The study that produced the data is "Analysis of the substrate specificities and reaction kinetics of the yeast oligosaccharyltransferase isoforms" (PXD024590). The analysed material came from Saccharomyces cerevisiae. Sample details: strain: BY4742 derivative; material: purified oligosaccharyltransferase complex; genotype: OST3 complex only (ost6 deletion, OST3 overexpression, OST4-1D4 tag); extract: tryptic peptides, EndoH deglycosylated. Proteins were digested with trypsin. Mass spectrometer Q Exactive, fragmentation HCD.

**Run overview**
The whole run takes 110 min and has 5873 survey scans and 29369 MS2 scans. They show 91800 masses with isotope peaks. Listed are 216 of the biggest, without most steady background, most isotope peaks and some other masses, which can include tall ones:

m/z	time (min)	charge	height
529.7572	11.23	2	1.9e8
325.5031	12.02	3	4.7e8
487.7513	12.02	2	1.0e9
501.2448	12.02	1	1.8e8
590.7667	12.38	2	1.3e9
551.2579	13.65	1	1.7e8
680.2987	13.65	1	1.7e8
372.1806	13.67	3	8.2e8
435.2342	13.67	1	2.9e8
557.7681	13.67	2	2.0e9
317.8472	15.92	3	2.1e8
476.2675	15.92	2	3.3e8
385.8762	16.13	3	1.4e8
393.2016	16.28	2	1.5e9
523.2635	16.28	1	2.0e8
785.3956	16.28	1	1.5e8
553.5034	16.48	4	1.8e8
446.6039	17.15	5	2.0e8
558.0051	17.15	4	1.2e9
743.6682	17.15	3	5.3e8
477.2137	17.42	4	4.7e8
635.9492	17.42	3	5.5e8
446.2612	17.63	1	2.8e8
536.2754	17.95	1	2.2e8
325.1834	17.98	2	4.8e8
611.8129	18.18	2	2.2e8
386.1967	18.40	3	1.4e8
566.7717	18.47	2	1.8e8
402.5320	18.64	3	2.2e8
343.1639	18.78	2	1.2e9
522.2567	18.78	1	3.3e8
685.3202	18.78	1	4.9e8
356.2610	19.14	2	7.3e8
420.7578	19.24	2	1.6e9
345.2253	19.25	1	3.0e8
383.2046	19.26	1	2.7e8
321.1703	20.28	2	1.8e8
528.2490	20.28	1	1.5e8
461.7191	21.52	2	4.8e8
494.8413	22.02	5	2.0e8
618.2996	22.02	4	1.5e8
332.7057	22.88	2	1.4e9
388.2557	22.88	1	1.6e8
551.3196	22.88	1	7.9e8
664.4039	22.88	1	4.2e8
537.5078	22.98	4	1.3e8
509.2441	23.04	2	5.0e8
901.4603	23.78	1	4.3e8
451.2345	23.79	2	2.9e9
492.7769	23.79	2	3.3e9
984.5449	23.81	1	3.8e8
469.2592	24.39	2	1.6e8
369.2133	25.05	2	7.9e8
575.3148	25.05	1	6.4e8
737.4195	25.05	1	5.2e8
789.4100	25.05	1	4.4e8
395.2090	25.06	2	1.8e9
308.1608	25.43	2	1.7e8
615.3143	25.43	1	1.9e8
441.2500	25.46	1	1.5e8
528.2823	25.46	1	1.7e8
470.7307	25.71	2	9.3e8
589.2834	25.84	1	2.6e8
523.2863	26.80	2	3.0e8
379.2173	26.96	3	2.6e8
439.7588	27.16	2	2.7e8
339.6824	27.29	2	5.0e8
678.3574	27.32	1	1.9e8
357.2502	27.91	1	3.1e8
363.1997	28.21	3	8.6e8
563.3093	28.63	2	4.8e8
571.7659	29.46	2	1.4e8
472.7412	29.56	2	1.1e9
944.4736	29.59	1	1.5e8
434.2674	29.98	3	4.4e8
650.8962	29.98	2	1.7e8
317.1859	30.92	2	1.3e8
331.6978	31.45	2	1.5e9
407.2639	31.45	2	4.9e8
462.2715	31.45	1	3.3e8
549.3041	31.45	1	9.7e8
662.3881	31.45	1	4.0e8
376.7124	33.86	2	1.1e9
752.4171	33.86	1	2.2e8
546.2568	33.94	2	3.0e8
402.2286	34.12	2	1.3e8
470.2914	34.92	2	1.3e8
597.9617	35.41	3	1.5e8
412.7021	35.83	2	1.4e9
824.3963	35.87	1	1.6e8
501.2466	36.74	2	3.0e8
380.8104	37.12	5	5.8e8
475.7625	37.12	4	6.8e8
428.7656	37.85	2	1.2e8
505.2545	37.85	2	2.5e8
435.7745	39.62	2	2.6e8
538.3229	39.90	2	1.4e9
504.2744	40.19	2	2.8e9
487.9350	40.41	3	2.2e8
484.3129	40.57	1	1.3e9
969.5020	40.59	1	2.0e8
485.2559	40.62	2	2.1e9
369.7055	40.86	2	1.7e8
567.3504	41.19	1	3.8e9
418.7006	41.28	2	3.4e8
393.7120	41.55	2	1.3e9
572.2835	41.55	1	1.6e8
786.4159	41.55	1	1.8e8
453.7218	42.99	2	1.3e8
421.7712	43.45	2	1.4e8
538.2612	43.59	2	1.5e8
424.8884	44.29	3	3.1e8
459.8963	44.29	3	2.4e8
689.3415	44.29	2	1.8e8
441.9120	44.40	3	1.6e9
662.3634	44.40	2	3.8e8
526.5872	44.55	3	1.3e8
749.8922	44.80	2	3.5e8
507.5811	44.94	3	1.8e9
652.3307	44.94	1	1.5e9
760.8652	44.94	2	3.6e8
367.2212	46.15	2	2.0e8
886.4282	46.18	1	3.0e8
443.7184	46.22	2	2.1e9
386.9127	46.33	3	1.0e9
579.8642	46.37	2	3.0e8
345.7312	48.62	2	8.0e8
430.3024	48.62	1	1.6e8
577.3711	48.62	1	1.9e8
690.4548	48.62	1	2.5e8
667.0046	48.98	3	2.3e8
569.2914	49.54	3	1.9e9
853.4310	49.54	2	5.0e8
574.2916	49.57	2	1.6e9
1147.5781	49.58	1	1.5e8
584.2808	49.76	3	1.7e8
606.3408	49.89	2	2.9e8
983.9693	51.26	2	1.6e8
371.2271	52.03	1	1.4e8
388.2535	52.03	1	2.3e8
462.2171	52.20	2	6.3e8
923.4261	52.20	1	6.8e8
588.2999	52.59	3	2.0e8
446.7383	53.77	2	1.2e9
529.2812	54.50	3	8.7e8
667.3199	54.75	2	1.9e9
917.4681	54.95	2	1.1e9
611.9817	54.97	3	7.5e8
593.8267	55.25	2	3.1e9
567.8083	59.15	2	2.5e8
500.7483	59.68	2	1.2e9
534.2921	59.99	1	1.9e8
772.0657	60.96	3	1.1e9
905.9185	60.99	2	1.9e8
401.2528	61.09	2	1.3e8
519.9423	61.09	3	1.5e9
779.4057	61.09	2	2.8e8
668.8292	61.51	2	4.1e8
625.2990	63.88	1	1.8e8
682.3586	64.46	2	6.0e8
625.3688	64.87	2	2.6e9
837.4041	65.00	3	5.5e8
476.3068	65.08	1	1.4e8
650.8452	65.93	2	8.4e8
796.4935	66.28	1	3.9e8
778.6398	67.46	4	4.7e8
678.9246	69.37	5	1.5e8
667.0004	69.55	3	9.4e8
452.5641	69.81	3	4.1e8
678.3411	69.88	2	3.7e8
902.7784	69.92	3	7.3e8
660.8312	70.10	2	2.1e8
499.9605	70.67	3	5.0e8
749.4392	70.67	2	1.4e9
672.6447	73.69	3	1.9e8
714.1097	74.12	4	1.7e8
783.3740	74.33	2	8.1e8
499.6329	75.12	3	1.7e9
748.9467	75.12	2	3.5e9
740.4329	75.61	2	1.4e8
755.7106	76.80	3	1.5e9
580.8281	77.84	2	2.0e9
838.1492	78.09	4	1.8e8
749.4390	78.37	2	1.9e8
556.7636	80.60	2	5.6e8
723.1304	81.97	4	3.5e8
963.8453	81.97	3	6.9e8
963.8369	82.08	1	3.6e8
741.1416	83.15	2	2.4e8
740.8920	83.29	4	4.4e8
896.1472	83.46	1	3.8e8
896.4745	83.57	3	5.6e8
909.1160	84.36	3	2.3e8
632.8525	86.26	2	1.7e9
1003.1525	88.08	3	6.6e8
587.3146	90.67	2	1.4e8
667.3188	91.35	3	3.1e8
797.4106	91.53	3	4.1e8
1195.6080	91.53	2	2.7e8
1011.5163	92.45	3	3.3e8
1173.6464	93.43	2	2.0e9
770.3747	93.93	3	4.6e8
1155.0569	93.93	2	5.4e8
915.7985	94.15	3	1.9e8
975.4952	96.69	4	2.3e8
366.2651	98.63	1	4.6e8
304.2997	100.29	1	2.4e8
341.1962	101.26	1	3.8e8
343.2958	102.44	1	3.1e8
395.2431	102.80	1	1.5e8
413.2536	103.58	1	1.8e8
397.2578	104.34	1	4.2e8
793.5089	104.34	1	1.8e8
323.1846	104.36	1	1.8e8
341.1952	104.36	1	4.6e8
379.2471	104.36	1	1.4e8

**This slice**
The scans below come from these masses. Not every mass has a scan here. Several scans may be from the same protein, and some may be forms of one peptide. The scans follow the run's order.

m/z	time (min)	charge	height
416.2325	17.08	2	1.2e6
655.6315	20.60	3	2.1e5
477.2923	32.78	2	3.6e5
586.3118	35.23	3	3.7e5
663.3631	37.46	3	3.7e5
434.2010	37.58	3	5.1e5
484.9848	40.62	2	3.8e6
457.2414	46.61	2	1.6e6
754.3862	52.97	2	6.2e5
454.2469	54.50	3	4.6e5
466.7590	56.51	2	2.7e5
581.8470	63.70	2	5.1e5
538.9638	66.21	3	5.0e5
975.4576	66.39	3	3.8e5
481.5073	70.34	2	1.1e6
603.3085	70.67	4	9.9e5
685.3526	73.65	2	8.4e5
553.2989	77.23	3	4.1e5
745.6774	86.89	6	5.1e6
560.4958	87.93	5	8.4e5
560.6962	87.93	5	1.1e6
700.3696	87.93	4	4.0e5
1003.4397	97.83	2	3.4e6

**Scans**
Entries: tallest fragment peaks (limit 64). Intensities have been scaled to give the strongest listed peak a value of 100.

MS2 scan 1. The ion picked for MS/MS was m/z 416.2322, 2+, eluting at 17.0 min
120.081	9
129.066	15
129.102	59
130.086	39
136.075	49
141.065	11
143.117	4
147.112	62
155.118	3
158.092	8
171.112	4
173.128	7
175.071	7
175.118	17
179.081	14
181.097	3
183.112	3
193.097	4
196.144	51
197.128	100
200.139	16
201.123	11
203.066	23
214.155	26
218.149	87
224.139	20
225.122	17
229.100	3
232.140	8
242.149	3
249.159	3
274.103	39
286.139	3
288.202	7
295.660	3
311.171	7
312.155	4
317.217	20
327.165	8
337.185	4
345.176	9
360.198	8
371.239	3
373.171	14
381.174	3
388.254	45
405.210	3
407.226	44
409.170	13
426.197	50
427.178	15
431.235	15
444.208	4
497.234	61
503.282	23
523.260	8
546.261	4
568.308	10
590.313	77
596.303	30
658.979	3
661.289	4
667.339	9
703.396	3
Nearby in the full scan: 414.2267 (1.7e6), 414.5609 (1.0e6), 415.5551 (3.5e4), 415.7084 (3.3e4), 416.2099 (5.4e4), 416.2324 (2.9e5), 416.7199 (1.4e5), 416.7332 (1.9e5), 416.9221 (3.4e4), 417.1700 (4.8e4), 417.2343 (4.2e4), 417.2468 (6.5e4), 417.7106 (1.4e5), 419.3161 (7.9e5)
Explained peaks:
147.112	y1 +K
388.254	y3 +IQ
503.282	y4 +D
200.139	b2 +KA
444.208	b4 +ED
129.102	y1-H2O
130.086	y1-NH3
183.112	b2-NH3
311.171	b3-H2O
312.155	b3-NH3
426.197	b4-H2O
427.178	b4-NH3
667.339	b6-H2O
407.226	prec-H2O(2+)
First choice: KAEDIQK
Confidence in the match: fairly high
Not ruled out: LTNDQLK (very low)
Another sequence also explains some of the peaks.

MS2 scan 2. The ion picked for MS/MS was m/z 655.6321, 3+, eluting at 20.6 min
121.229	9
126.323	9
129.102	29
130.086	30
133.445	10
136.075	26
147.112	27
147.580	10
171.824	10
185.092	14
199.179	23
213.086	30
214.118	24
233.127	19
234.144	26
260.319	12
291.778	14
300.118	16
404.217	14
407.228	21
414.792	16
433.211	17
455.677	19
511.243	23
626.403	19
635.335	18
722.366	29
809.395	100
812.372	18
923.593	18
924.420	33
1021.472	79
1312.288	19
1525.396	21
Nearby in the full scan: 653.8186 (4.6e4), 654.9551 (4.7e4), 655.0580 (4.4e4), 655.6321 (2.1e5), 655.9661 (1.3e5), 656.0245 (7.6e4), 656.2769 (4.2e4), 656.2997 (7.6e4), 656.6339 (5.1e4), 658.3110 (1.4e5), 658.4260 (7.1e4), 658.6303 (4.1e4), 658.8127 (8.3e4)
Explained peaks:
147.112	y1 +K
234.144	y2 +S
635.335	y6
722.366	y7 +S
809.395	y8 +S
924.420	y9 +D
1021.472	y10 +P
511.243	y10(2+)
214.118	b2 +VN
129.102	y1-H2O
130.086	y1-NH3
185.092	internal PD-CO
213.086	internal PD
300.118	internal PDS
First choice: VNNNN(deam)GSAATPDSSSNSISK
Confidence in the match: medium
Not ruled out: VNNN(deam)NGSAATPDSSSNSISK (very low); VNN(deam)NNGSAATPDSSSNSISK (very low)

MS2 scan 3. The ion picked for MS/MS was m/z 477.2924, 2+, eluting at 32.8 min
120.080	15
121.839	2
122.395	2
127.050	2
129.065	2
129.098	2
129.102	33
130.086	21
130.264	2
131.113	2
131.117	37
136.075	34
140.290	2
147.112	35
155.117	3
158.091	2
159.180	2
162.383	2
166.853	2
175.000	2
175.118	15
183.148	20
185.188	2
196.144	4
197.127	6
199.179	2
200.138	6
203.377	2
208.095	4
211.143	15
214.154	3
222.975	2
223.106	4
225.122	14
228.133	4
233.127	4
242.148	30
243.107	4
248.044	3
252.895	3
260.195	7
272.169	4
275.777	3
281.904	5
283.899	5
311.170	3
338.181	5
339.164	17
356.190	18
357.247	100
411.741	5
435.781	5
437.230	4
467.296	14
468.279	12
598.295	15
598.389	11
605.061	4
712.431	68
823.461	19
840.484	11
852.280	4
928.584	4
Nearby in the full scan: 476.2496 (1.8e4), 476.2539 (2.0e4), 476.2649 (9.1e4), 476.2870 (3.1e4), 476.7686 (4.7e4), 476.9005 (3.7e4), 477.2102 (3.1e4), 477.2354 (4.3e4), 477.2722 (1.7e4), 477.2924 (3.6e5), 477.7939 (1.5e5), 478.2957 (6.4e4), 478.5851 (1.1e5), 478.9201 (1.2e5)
Explained peaks:
147.112	y1 +K
260.195	y2 +I
357.247	y3 +P
598.389	y5 +LQ
712.431	y6 +N
840.484	y7 +Q
242.148	b2 +LQ
356.190	b3 +N
129.102	y1-H2O
130.086	y1-NH3
467.296	y4-H2O
823.461	y7-NH3
225.122	b2-NH3
338.181	b3-H2O
339.164	b3-NH3
214.154	a2
183.148	internal PI-CO
200.138	internal NL-CO
211.143	internal PI
228.133	internal NL
243.107	internal QN
First choice: LQNLQPIK
Confidence in the match: high
Not ruled out: none close

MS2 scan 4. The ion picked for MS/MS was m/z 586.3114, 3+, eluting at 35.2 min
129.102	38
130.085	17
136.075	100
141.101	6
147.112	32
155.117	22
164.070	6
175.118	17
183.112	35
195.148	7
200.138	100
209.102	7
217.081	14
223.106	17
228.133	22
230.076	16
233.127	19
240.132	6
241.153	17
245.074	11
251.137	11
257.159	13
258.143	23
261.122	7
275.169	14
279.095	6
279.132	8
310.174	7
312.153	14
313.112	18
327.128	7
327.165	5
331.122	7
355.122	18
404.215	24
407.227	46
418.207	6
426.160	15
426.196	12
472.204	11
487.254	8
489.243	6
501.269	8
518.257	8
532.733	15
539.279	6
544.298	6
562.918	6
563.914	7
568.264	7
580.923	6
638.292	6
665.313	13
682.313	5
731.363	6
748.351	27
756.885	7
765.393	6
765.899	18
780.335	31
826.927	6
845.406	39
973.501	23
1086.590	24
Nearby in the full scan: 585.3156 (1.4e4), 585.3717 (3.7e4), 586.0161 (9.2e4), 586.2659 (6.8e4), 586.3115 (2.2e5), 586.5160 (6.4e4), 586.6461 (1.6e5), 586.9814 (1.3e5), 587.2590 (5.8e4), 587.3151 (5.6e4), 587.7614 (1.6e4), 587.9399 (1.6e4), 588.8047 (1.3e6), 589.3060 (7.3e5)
Explained peaks:
147.112	y1 +K
275.169	y2 +Q
731.363	y6
845.406	y7 +N
973.501	y8 +K
487.254	y8(2+)
1086.590	y9 +I
765.393	y13(2+)
228.133	b2 +NL
129.102	y1-H2O
130.085	y1-NH3
257.159	y2-H2O
258.143	y2-NH3
756.885	y13-NH3(2+)
200.138	a2
313.112	internal NDT-H2O
331.122	internal NDT
First choice: NLNDTIIKNENNVQK
Confidence in the match: high
Not ruled out: none close

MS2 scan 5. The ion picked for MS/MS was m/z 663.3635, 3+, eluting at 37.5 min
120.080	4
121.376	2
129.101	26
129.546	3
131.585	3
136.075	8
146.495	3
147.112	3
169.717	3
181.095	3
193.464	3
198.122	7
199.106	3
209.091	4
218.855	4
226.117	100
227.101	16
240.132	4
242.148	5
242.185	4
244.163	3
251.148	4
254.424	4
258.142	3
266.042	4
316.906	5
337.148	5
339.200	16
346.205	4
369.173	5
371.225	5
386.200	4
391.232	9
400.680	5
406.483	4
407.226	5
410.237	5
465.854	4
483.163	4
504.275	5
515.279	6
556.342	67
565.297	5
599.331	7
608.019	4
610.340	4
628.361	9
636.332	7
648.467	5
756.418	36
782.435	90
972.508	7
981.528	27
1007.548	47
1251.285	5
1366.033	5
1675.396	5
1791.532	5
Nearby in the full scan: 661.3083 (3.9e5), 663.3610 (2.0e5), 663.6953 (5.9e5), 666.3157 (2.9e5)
Explained peaks:
147.112	y1 +K
346.205	y3 +QA
556.342	y5 +PL
782.435	y7 +PE
1007.548	y9 +PQ
504.275	y9(2+)
242.185	b2 +IK
371.225	b3 +E
515.279	b5 +SG
258.142	b5(2+)
628.361	b6 +L
756.418	b7 +Q
981.528	b9 +PQ
129.101	y1-H2O
198.122	internal QP-CO
199.106	internal PE-CO
209.091	internal PE-H2O
226.117	internal QP
227.101	internal PE
242.148	internal LQ
339.200	internal LQP
386.200	internal SGLQ
410.237	internal PLQA
565.297	internal PEPLQ
636.332	internal PEPLQA
First choice: IKESGLQPQPQPEPLQAK
Confidence in the match: high
Not ruled out: none close

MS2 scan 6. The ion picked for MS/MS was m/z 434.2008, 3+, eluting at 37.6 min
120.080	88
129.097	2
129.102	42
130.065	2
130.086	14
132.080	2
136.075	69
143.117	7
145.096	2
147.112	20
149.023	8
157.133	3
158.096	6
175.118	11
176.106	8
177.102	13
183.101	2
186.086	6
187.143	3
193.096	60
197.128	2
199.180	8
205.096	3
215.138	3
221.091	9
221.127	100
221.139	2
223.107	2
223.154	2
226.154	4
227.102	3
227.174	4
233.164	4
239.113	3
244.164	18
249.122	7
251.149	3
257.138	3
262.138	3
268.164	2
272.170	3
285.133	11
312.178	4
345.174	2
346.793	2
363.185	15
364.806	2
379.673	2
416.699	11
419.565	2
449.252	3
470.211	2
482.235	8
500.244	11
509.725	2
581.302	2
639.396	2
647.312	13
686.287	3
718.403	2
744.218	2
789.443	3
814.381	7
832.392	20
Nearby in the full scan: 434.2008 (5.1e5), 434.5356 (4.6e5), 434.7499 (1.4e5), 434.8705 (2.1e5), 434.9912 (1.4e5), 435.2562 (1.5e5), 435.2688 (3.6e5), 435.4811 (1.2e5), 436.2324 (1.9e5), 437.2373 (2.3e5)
Explained peaks:
147.112	y1 +K
262.138	y2 +D
363.185	y3 +T
500.244	y4 +H
647.312	y5 +F
832.392	y7 +GQ
416.699	y7(2+)
249.122	b2 +TF
129.102	y1-H2O
130.086	y1-NH3
345.174	y3-H2O
482.235	y4-H2O
379.673	y6-NH3(2+)
814.381	y7-H2O
221.127	a2
177.102	internal FG-CO
186.086	internal GQ
193.096	internal GY-CO
205.096	internal FG
221.091	internal GY
239.113	internal HT
257.138	internal FH-CO
285.133	internal FH
470.211	internal GQFH
120.080	imm F
136.075	imm Y
First choice: TFGYGQFHTDK
Confidence in the match: fairly high
Not ruled out: none close

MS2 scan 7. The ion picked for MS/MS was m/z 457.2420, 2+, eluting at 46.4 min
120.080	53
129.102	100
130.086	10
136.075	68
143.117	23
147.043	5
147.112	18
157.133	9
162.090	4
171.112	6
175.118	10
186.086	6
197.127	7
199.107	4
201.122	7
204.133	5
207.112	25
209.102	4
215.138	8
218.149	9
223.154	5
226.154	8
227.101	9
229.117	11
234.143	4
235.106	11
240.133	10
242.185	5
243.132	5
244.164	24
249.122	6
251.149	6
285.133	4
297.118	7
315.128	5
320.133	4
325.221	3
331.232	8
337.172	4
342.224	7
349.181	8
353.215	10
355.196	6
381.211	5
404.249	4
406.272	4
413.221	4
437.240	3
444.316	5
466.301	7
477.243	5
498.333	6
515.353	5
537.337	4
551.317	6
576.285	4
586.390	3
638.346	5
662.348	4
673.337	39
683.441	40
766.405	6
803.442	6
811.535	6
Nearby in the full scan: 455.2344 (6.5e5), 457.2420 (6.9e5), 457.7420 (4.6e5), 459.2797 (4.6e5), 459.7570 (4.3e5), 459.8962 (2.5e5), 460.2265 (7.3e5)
Explained peaks:
147.112	y1 +K
204.133	y2 +G
404.249	y4 +SL
551.317	y5 +F
766.405	y7 +SQ
235.106	b2 +FS
129.102	y1-H2O
130.086	y1-NH3
662.348	y6-NH3
207.112	a2
120.080	imm F
First choice: FSQFSLGK
Confidence in the match: high
Not ruled out: none close

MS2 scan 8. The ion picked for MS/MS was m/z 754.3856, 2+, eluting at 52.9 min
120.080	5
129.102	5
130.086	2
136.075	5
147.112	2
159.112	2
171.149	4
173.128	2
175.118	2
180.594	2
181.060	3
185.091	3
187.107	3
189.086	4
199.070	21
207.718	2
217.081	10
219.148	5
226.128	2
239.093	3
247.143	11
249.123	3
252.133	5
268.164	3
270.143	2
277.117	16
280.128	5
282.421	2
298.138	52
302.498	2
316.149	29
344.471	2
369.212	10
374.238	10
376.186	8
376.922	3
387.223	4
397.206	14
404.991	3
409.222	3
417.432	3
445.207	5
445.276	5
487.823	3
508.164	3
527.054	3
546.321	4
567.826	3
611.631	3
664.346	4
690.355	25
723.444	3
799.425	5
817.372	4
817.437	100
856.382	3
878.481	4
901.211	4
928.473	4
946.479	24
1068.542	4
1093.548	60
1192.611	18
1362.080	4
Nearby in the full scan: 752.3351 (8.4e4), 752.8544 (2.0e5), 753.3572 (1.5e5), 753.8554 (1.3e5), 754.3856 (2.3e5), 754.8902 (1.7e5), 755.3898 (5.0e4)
Explained peaks:
147.112	y1 +K
374.238	y4 +GGI
445.276	y5 +A
546.321	y6 +T
817.437	y9 +PSS
409.222	y9(2+)
946.479	y10 +E
1093.548	y11 +F
1192.611	y12 +V
217.081	b2 +ES
316.149	b3 +V
129.102	y1-H2O
130.086	y1-NH3
799.425	y9-H2O
928.473	y10-H2O
199.070	b2-H2O
298.138	b3-H2O
397.206	b4-H2O
189.086	a2
159.112	internal SV-CO
185.091	internal PS
187.107	internal SV
219.148	internal VF-CO
247.143	internal VF
249.123	internal FE-CO
277.117	internal FE
376.186	internal VFE
120.080	imm F
First choice: ESVVFEPSSTAGGIK
Confidence in the match: high
Not ruled out: none close

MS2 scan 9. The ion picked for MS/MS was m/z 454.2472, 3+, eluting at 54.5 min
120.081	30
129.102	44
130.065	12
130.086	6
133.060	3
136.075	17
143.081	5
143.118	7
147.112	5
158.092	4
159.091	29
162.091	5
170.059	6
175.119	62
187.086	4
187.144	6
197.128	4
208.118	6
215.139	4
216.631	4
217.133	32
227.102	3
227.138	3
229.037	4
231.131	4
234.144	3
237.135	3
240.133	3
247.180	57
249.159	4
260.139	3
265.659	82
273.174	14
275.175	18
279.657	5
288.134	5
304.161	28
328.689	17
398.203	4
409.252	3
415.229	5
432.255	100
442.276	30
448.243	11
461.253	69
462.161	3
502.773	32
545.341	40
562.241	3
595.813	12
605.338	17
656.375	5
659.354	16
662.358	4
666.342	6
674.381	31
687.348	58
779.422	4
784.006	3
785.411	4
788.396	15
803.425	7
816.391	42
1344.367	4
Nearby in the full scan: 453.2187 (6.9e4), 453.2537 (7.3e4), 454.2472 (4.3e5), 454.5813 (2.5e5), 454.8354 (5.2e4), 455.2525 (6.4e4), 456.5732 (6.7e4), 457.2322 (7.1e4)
Explained peaks:
175.119	y1 +R
304.161	y2 +E
432.255	y3 +K
216.631	y3(2+)
545.341	y4 +L
273.174	y4(2+)
816.391	b7
158.092	y1-NH3
415.229	y3-NH3
208.118	y3-NH3(2+)
227.102	b2-NH3
788.396	a7
448.243	prec-H2O(3+)
First choice: KDLPQM(ox)SLKER
Confidence in the match: high
Not ruled out: none close

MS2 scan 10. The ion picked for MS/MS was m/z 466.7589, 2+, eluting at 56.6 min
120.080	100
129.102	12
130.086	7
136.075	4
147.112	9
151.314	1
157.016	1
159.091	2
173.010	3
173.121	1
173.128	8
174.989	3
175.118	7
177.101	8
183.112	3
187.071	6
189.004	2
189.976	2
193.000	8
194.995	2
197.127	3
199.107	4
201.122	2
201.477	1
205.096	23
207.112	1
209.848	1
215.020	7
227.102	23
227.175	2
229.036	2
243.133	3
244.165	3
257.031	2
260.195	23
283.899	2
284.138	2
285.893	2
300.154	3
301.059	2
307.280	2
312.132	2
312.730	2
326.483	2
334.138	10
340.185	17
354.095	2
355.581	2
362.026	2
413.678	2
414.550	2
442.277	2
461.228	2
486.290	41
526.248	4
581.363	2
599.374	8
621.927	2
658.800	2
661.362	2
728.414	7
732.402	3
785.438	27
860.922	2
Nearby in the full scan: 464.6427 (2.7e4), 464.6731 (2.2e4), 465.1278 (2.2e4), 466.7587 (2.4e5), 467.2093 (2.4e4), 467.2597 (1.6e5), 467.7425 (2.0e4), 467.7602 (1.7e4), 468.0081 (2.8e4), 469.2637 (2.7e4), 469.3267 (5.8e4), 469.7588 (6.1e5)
Explained peaks:
147.112	y1 +K
260.195	y2 +I
486.290	y4 +PE
599.374	y5 +L
728.414	y6 +E
785.438	y7 +G
205.096	b2 +FG
334.138	b3 +E
129.102	y1-H2O
130.086	y1-NH3
581.363	y5-H2O
177.101	a2
187.071	internal GE
199.107	internal PE-CO
227.102	internal PE
243.133	internal EL
300.154	internal GEL
340.185	internal ELP
120.080	imm F
First choice: FGELPEIK
Confidence in the match: high
Not ruled out: none close

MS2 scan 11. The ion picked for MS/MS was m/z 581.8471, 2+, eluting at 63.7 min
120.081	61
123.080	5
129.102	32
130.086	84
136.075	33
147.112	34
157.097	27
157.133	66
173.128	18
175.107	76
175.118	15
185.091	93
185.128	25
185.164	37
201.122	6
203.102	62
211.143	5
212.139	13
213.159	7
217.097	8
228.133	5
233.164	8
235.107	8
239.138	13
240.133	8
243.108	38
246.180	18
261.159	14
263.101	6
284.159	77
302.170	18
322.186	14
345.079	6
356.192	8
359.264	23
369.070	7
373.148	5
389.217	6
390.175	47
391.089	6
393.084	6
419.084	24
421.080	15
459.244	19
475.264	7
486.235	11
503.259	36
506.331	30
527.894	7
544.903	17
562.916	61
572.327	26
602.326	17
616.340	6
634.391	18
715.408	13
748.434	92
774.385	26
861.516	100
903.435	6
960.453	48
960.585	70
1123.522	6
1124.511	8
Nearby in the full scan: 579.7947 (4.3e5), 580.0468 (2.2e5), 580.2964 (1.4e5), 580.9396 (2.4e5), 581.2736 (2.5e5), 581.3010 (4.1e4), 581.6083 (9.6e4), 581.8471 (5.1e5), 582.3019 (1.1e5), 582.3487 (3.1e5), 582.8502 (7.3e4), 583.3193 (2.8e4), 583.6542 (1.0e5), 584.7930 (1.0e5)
Explained peaks:
147.112	y1 +K
246.180	y2 +V
359.264	y3 +L
506.331	y4 +F
634.391	y5 +Q
748.434	y6 +N
861.516	y7 +I
960.585	y8 +V
203.102	b2 +TT
302.170	b3 +V
129.102	y1-H2O
130.086	y1-NH3
185.091	b2-H2O
284.159	b3-H2O
175.107	a2
173.128	internal TV-CO
185.164	internal VI-CO
201.122	internal TV
213.159	internal VI
228.133	internal IN
233.164	internal FL-CO
243.108	internal NQ
261.159	internal FL
356.192	internal INQ
389.217	internal QFL
390.175	internal NQF
503.259	internal INQF
120.081	imm F
First choice: TTVINQFLVK
Confidence in the match: high
Not ruled out: none close
Probably co-isolated: AIFDGNYGESDIHFR (3+), giving y1 175.118, b2 185.128, y2 322.186, y3 459.244, y4 572.327, y6 774.385, y8 960.453

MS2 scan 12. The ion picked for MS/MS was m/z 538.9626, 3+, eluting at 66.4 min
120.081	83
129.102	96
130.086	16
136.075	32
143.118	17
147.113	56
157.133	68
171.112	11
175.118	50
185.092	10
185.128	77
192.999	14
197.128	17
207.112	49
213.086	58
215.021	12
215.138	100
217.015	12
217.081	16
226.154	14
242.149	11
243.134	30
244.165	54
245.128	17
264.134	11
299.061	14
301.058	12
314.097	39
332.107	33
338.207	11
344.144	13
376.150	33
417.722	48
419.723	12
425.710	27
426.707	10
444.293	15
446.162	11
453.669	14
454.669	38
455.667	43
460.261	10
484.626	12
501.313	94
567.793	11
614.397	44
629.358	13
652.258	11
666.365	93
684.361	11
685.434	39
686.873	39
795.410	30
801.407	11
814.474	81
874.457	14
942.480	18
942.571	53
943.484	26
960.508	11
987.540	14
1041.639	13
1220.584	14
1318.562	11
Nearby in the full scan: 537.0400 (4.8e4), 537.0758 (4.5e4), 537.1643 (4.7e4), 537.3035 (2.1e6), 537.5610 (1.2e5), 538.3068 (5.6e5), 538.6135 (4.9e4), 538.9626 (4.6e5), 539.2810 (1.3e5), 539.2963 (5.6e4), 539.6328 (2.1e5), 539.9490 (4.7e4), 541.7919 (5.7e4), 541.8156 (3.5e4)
Explained peaks:
175.118	y1 +R
444.293	y4 +GLV
501.313	y5 +G
614.397	y6 +L
685.434	y7 +A
814.474	y8 +E
942.571	y9 +K
1041.639	y10 +V
629.358	y12(2+) +SE
686.873	y13(2+) +D
243.134	b2 +LE
215.138	a2
242.149	internal ALG
314.097	internal EDS-H2O
332.107	internal EDS
First choice: LEDSEVKEALGGLVR
Confidence in the match: high
Not ruled out: none close

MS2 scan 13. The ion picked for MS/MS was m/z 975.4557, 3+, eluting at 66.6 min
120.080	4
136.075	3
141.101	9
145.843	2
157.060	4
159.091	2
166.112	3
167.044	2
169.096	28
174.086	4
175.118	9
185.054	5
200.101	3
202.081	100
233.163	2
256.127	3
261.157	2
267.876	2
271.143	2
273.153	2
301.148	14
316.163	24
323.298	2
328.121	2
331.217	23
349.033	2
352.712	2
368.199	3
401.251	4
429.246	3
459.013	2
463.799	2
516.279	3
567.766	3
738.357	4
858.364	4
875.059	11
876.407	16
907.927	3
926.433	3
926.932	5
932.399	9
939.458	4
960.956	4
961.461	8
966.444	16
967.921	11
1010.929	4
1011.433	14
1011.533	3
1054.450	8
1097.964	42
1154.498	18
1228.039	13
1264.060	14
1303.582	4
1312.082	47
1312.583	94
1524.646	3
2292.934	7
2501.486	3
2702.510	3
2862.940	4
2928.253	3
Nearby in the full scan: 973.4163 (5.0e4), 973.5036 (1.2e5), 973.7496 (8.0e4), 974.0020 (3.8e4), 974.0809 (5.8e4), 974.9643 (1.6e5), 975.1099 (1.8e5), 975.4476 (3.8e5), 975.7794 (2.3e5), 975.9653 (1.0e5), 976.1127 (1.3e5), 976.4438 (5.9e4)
Explained peaks:
175.118	y1 +R
331.217	y2 +R
166.112	y2(2+)
876.407	y7
858.364	y16(2+)
1010.929	y19(2+) +SAF
1054.450	y20(2+) +S
1097.964	y21(2+) +S
1154.498	y22(2+) +L
1228.039	y23(2+) +F
1312.082	y25(2+) +PA
875.059	y25(3+)
202.081	b2 +SN
301.148	b3 +V
185.054	b2-NH3
174.086	a2
273.153	a3
141.101	internal PA-CO
169.096	internal PA
233.163	internal FL-CO
261.157	internal FL
316.163	internal PAF
429.246	internal PAFL
516.279	internal PAFLS
120.080	imm F
1011.433	y19(2+)+i
1312.583	y25(2+)+i
First choice: SNVPAFLSSSAFSSTSSTSSDSEDVDRR with an M+1 precursor
Confidence in the match: fairly high
Not ruled out: none close

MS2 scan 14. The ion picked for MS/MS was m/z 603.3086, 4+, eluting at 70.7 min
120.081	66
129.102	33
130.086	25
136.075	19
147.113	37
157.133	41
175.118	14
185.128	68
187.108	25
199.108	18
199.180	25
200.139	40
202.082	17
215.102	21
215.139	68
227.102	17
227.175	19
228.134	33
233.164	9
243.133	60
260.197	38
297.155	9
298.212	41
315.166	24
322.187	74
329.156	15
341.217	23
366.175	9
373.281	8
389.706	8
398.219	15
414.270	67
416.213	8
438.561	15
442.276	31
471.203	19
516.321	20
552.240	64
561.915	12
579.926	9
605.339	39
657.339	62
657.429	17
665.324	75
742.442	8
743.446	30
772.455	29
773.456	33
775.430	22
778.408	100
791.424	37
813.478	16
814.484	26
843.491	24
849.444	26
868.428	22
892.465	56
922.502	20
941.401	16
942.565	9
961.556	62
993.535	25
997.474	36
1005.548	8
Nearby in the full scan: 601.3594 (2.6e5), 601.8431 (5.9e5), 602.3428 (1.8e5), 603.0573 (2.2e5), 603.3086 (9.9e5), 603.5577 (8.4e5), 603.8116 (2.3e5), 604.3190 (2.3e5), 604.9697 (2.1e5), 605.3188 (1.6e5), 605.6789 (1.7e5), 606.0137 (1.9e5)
Explained peaks:
147.113	y1 +K
260.197	y2 +I
373.281	y3 +I
657.339	y11(2+)
438.561	y11(3+)
398.219	b3 +FIH
868.428	b7
997.474	b8 +E
129.102	y1-H2O
130.086	y1-NH3
233.164	a2
120.081	imm F
First choice: FIHLDQNEVPETEHFEAIIK with an M+1 precursor
Confidence in the match: fairly high
Not ruled out: none close

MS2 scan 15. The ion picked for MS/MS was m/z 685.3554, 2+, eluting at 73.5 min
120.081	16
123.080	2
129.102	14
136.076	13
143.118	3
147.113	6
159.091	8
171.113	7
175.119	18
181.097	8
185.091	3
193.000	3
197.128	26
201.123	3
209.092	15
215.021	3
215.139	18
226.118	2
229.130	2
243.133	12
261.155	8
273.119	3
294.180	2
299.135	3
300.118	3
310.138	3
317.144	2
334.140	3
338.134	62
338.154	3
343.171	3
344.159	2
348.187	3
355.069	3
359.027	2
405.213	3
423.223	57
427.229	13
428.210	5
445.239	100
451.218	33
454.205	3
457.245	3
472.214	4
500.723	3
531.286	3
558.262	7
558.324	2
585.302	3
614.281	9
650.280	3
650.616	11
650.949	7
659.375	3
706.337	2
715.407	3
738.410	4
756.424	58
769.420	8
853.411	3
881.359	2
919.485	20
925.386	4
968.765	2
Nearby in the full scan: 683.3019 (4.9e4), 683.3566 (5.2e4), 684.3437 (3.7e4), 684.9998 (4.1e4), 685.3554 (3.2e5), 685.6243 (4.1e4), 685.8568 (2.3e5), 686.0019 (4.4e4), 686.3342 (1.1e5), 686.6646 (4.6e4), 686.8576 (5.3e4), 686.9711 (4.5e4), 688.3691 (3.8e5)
Explained peaks:
147.113	y1 +K
261.155	y2 +N
348.187	y3 +S
445.239	y4 +P
558.324	y5 +I
659.375	y6 +T
756.424	y7 +P
919.485	y8 +Y
209.092	b2 +(pyro)-QP
338.134	b3 +E
451.218	b4 +I
614.281	b5 +Y
129.102	y1-H2O
427.229	y4-H2O
428.210	y4-NH3
738.410	y7-H2O
181.097	a2
310.138	a3
423.223	a4
185.091	internal PS
197.128	internal TI-H2O
215.139	internal TI
243.133	internal EI
299.135	internal PSN
136.076	imm Y
First choice: (pyro)-QPEIYPTIPSNK
Confidence in the match: high
Not ruled out: none close

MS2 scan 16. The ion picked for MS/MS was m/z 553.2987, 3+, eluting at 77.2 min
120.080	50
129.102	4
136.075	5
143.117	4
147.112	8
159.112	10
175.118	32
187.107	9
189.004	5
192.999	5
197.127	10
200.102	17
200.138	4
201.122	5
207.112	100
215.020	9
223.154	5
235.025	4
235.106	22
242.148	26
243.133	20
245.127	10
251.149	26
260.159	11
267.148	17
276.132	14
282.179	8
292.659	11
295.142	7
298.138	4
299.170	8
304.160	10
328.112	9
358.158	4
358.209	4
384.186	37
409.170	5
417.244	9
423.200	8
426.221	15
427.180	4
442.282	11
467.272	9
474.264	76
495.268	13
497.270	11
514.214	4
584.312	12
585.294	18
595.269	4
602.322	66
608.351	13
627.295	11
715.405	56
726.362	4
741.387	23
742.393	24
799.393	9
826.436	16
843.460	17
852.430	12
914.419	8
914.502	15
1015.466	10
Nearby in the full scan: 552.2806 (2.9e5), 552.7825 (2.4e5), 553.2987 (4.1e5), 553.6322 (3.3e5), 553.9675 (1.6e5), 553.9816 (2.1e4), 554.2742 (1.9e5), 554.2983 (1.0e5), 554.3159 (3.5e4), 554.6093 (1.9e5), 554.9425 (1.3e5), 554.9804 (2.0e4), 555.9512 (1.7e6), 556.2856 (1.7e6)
Explained peaks:
175.118	y1 +R
304.160	y2 +E
417.244	y3 +L
474.264	y4 +G
602.322	y5 +Q
715.405	y6 +L
358.209	y6(2+)
843.460	y7 +Q
914.502	y8 +A
201.122	b2 +IS
584.312	y5-H2O
585.294	y5-NH3
292.659	y5-H2O(2+)
826.436	y7-NH3
282.179	b3-H2O
627.295	b6-H2O
726.362	b7-H2O
299.170	internal VAQ
358.158	internal VEE
First choice: ISVEESVAQLQGLER
Confidence in the match: high
Not ruled out: none close

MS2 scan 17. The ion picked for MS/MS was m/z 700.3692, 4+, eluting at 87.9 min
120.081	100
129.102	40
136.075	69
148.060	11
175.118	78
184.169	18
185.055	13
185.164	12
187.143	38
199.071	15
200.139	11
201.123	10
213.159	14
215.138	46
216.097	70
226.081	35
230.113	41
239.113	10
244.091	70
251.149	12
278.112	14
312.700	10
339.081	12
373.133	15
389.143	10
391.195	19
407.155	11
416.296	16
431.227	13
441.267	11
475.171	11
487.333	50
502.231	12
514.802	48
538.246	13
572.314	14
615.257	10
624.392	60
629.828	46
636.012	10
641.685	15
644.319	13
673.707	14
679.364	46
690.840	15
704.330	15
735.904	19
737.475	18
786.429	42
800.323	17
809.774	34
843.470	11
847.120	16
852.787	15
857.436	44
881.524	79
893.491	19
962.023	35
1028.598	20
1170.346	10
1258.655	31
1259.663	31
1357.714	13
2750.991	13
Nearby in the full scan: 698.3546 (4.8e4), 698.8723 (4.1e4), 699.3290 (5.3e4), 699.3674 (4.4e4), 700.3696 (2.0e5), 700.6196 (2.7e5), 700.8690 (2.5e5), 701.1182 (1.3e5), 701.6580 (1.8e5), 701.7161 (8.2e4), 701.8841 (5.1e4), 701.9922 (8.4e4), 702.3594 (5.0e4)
Explained peaks:
175.118	y1 +R
416.296	y3 +LK
487.333	y4 +A
624.392	y5 +H
312.700	y5(2+)
737.475	y6 +I
881.524	y8 +GS
441.267	y8(2+)
1028.598	y9 +F
514.802	y9(2+)
572.314	y10(2+) +D
1258.655	y11 +D
629.828	y11(2+)
1357.714	y12 +V
679.364	y12(2+)
735.904	y13(2+) +L
786.429	y14(2+) +T
893.491	y16(2+) +TI
962.023	y17(2+) +H
641.685	y17(3+)
244.091	b2 +NE
373.133	b3 +E
200.139	y3-NH3(2+)
226.081	b2-H2O
216.097	a2
185.164	internal LV-CO
187.143	internal TI-CO
201.123	internal SI
213.159	internal LV
215.138	internal TI
239.113	internal HT
251.149	internal LH
278.112	internal YN
389.143	internal EYN-H2O
391.195	internal YNL
407.155	internal EYN
120.081	imm F
136.075	imm Y
1259.663	y11+i
First choice: NEEYNLLHTITLVDDFGSIHALKR
Confidence in the match: high
Not ruled out: none close

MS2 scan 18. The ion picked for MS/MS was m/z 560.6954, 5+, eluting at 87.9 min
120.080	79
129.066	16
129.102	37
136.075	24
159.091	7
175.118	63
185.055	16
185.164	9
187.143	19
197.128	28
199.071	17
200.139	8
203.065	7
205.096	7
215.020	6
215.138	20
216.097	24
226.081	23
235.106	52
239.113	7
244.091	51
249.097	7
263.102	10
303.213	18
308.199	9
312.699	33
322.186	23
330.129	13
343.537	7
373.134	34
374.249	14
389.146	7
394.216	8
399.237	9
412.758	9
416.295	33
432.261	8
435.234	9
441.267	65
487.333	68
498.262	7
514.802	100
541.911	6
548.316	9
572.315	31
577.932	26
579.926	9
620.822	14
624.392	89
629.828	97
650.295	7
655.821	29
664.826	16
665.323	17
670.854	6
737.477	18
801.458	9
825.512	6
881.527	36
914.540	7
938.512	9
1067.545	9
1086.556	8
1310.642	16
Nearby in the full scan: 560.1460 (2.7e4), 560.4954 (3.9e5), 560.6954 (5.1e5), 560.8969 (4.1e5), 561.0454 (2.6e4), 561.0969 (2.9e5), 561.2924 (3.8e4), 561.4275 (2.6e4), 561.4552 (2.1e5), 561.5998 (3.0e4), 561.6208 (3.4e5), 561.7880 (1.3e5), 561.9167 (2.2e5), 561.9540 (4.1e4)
Explained peaks:
175.118	y1 +R
303.213	y2 +K
416.295	y3 +L
487.333	y4 +A
624.392	y5 +H
312.699	y5(2+)
737.477	y6 +I
412.758	y7(2+) +S
881.527	y8 +G
441.267	y8(2+)
514.802	y9(2+) +F
343.537	y9(3+)
572.315	y10(2+) +D
629.828	y11(2+) +D
244.091	b2 +NE
373.134	b3 +E
664.826	b11(2+)
200.139	y3-NH3(2+)
432.261	y8-H2O(2+)
620.822	y11-H2O(2+)
670.854	y12-NH3(2+)
226.081	b2-H2O
1310.642	b11-H2O
655.821	b11-H2O(2+)
216.097	a2
187.143	internal TI-CO
197.128	internal TI-H2O
205.096	internal FG
215.138	internal TI
235.106	internal DF-CO
239.113	internal HT
263.102	internal DF
322.186	internal IHA
330.129	internal VDD
120.080	imm F
136.075	imm Y
665.323	b11(2+)+i
First choice: NEEYNLLHTITLVDDFGSIHALKR with an M+1 precursor
Confidence in the match: high
Not ruled out: none close

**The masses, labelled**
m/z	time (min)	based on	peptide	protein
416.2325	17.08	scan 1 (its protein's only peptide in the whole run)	KAEDIQK	ENT4 (rests on one peptide)
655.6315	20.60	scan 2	VNNNN(deam)GSAATPDSSSNSISK (uncertain)	FRT1
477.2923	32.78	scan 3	LQNLQPIK	KRE5
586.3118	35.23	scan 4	NLNDTIIKNENNVQK	FRT1
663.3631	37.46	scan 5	IKESGLQPQPQPEPLQAK	FRT1
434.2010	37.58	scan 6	TFGYGQFHTDK	KRE5
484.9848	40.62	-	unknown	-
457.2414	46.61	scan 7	FSQFSLGK	KRE5
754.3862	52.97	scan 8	ESVVFEPSSTAGGIK	FRT1
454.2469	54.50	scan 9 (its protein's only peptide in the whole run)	KDLPQM(ox)SLKER	BBC1 (rests on one peptide)
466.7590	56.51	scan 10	FGELPEIK	KRE5
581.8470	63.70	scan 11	TTVINQFLVK	FRT1
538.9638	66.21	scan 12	LEDSEVKEALGGLVR	KRE5
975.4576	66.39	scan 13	SNVPAFLSSSAFSSTSSTSSDSEDVDRR with an M+1 precursor	FRT1
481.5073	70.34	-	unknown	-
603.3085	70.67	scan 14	FIHLDQNEVPETEHFEAIIK with an M+1 precursor	KRE5
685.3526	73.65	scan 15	(pyro)-QPEIYPTIPSNK	SEC62
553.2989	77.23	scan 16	ISVEESVAQLQGLER	FRT1
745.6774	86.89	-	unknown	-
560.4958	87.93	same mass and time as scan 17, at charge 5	NEEYNLLHTITLVDDFGSIHALKR	KRE5
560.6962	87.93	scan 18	NEEYNLLHTITLVDDFGSIHALKR with an M+1 precursor	KRE5
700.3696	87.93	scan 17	NEEYNLLHTITLVDDFGSIHALKR	KRE5
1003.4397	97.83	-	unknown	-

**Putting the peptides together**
- Scans 2, 4, 5, 8, 11, 13 and 16: 7 peptides of Protein HPH1 (FRT1, Q99332). These scans cover residues 41-58, 259-273, 314-341, 398-417, 450-464, 488-497 and 516-530 of its 602 residues.
- Scans 3, 6, 7, 10, 12, 14, 17 and 18: 7 peptides of Killer toxin-resistance protein 5 (KRE5, P22023). These scans cover residues 392-407, 448-455, 470-484, 662-685, 778-797 and 1018-1028 of its 1365 residues.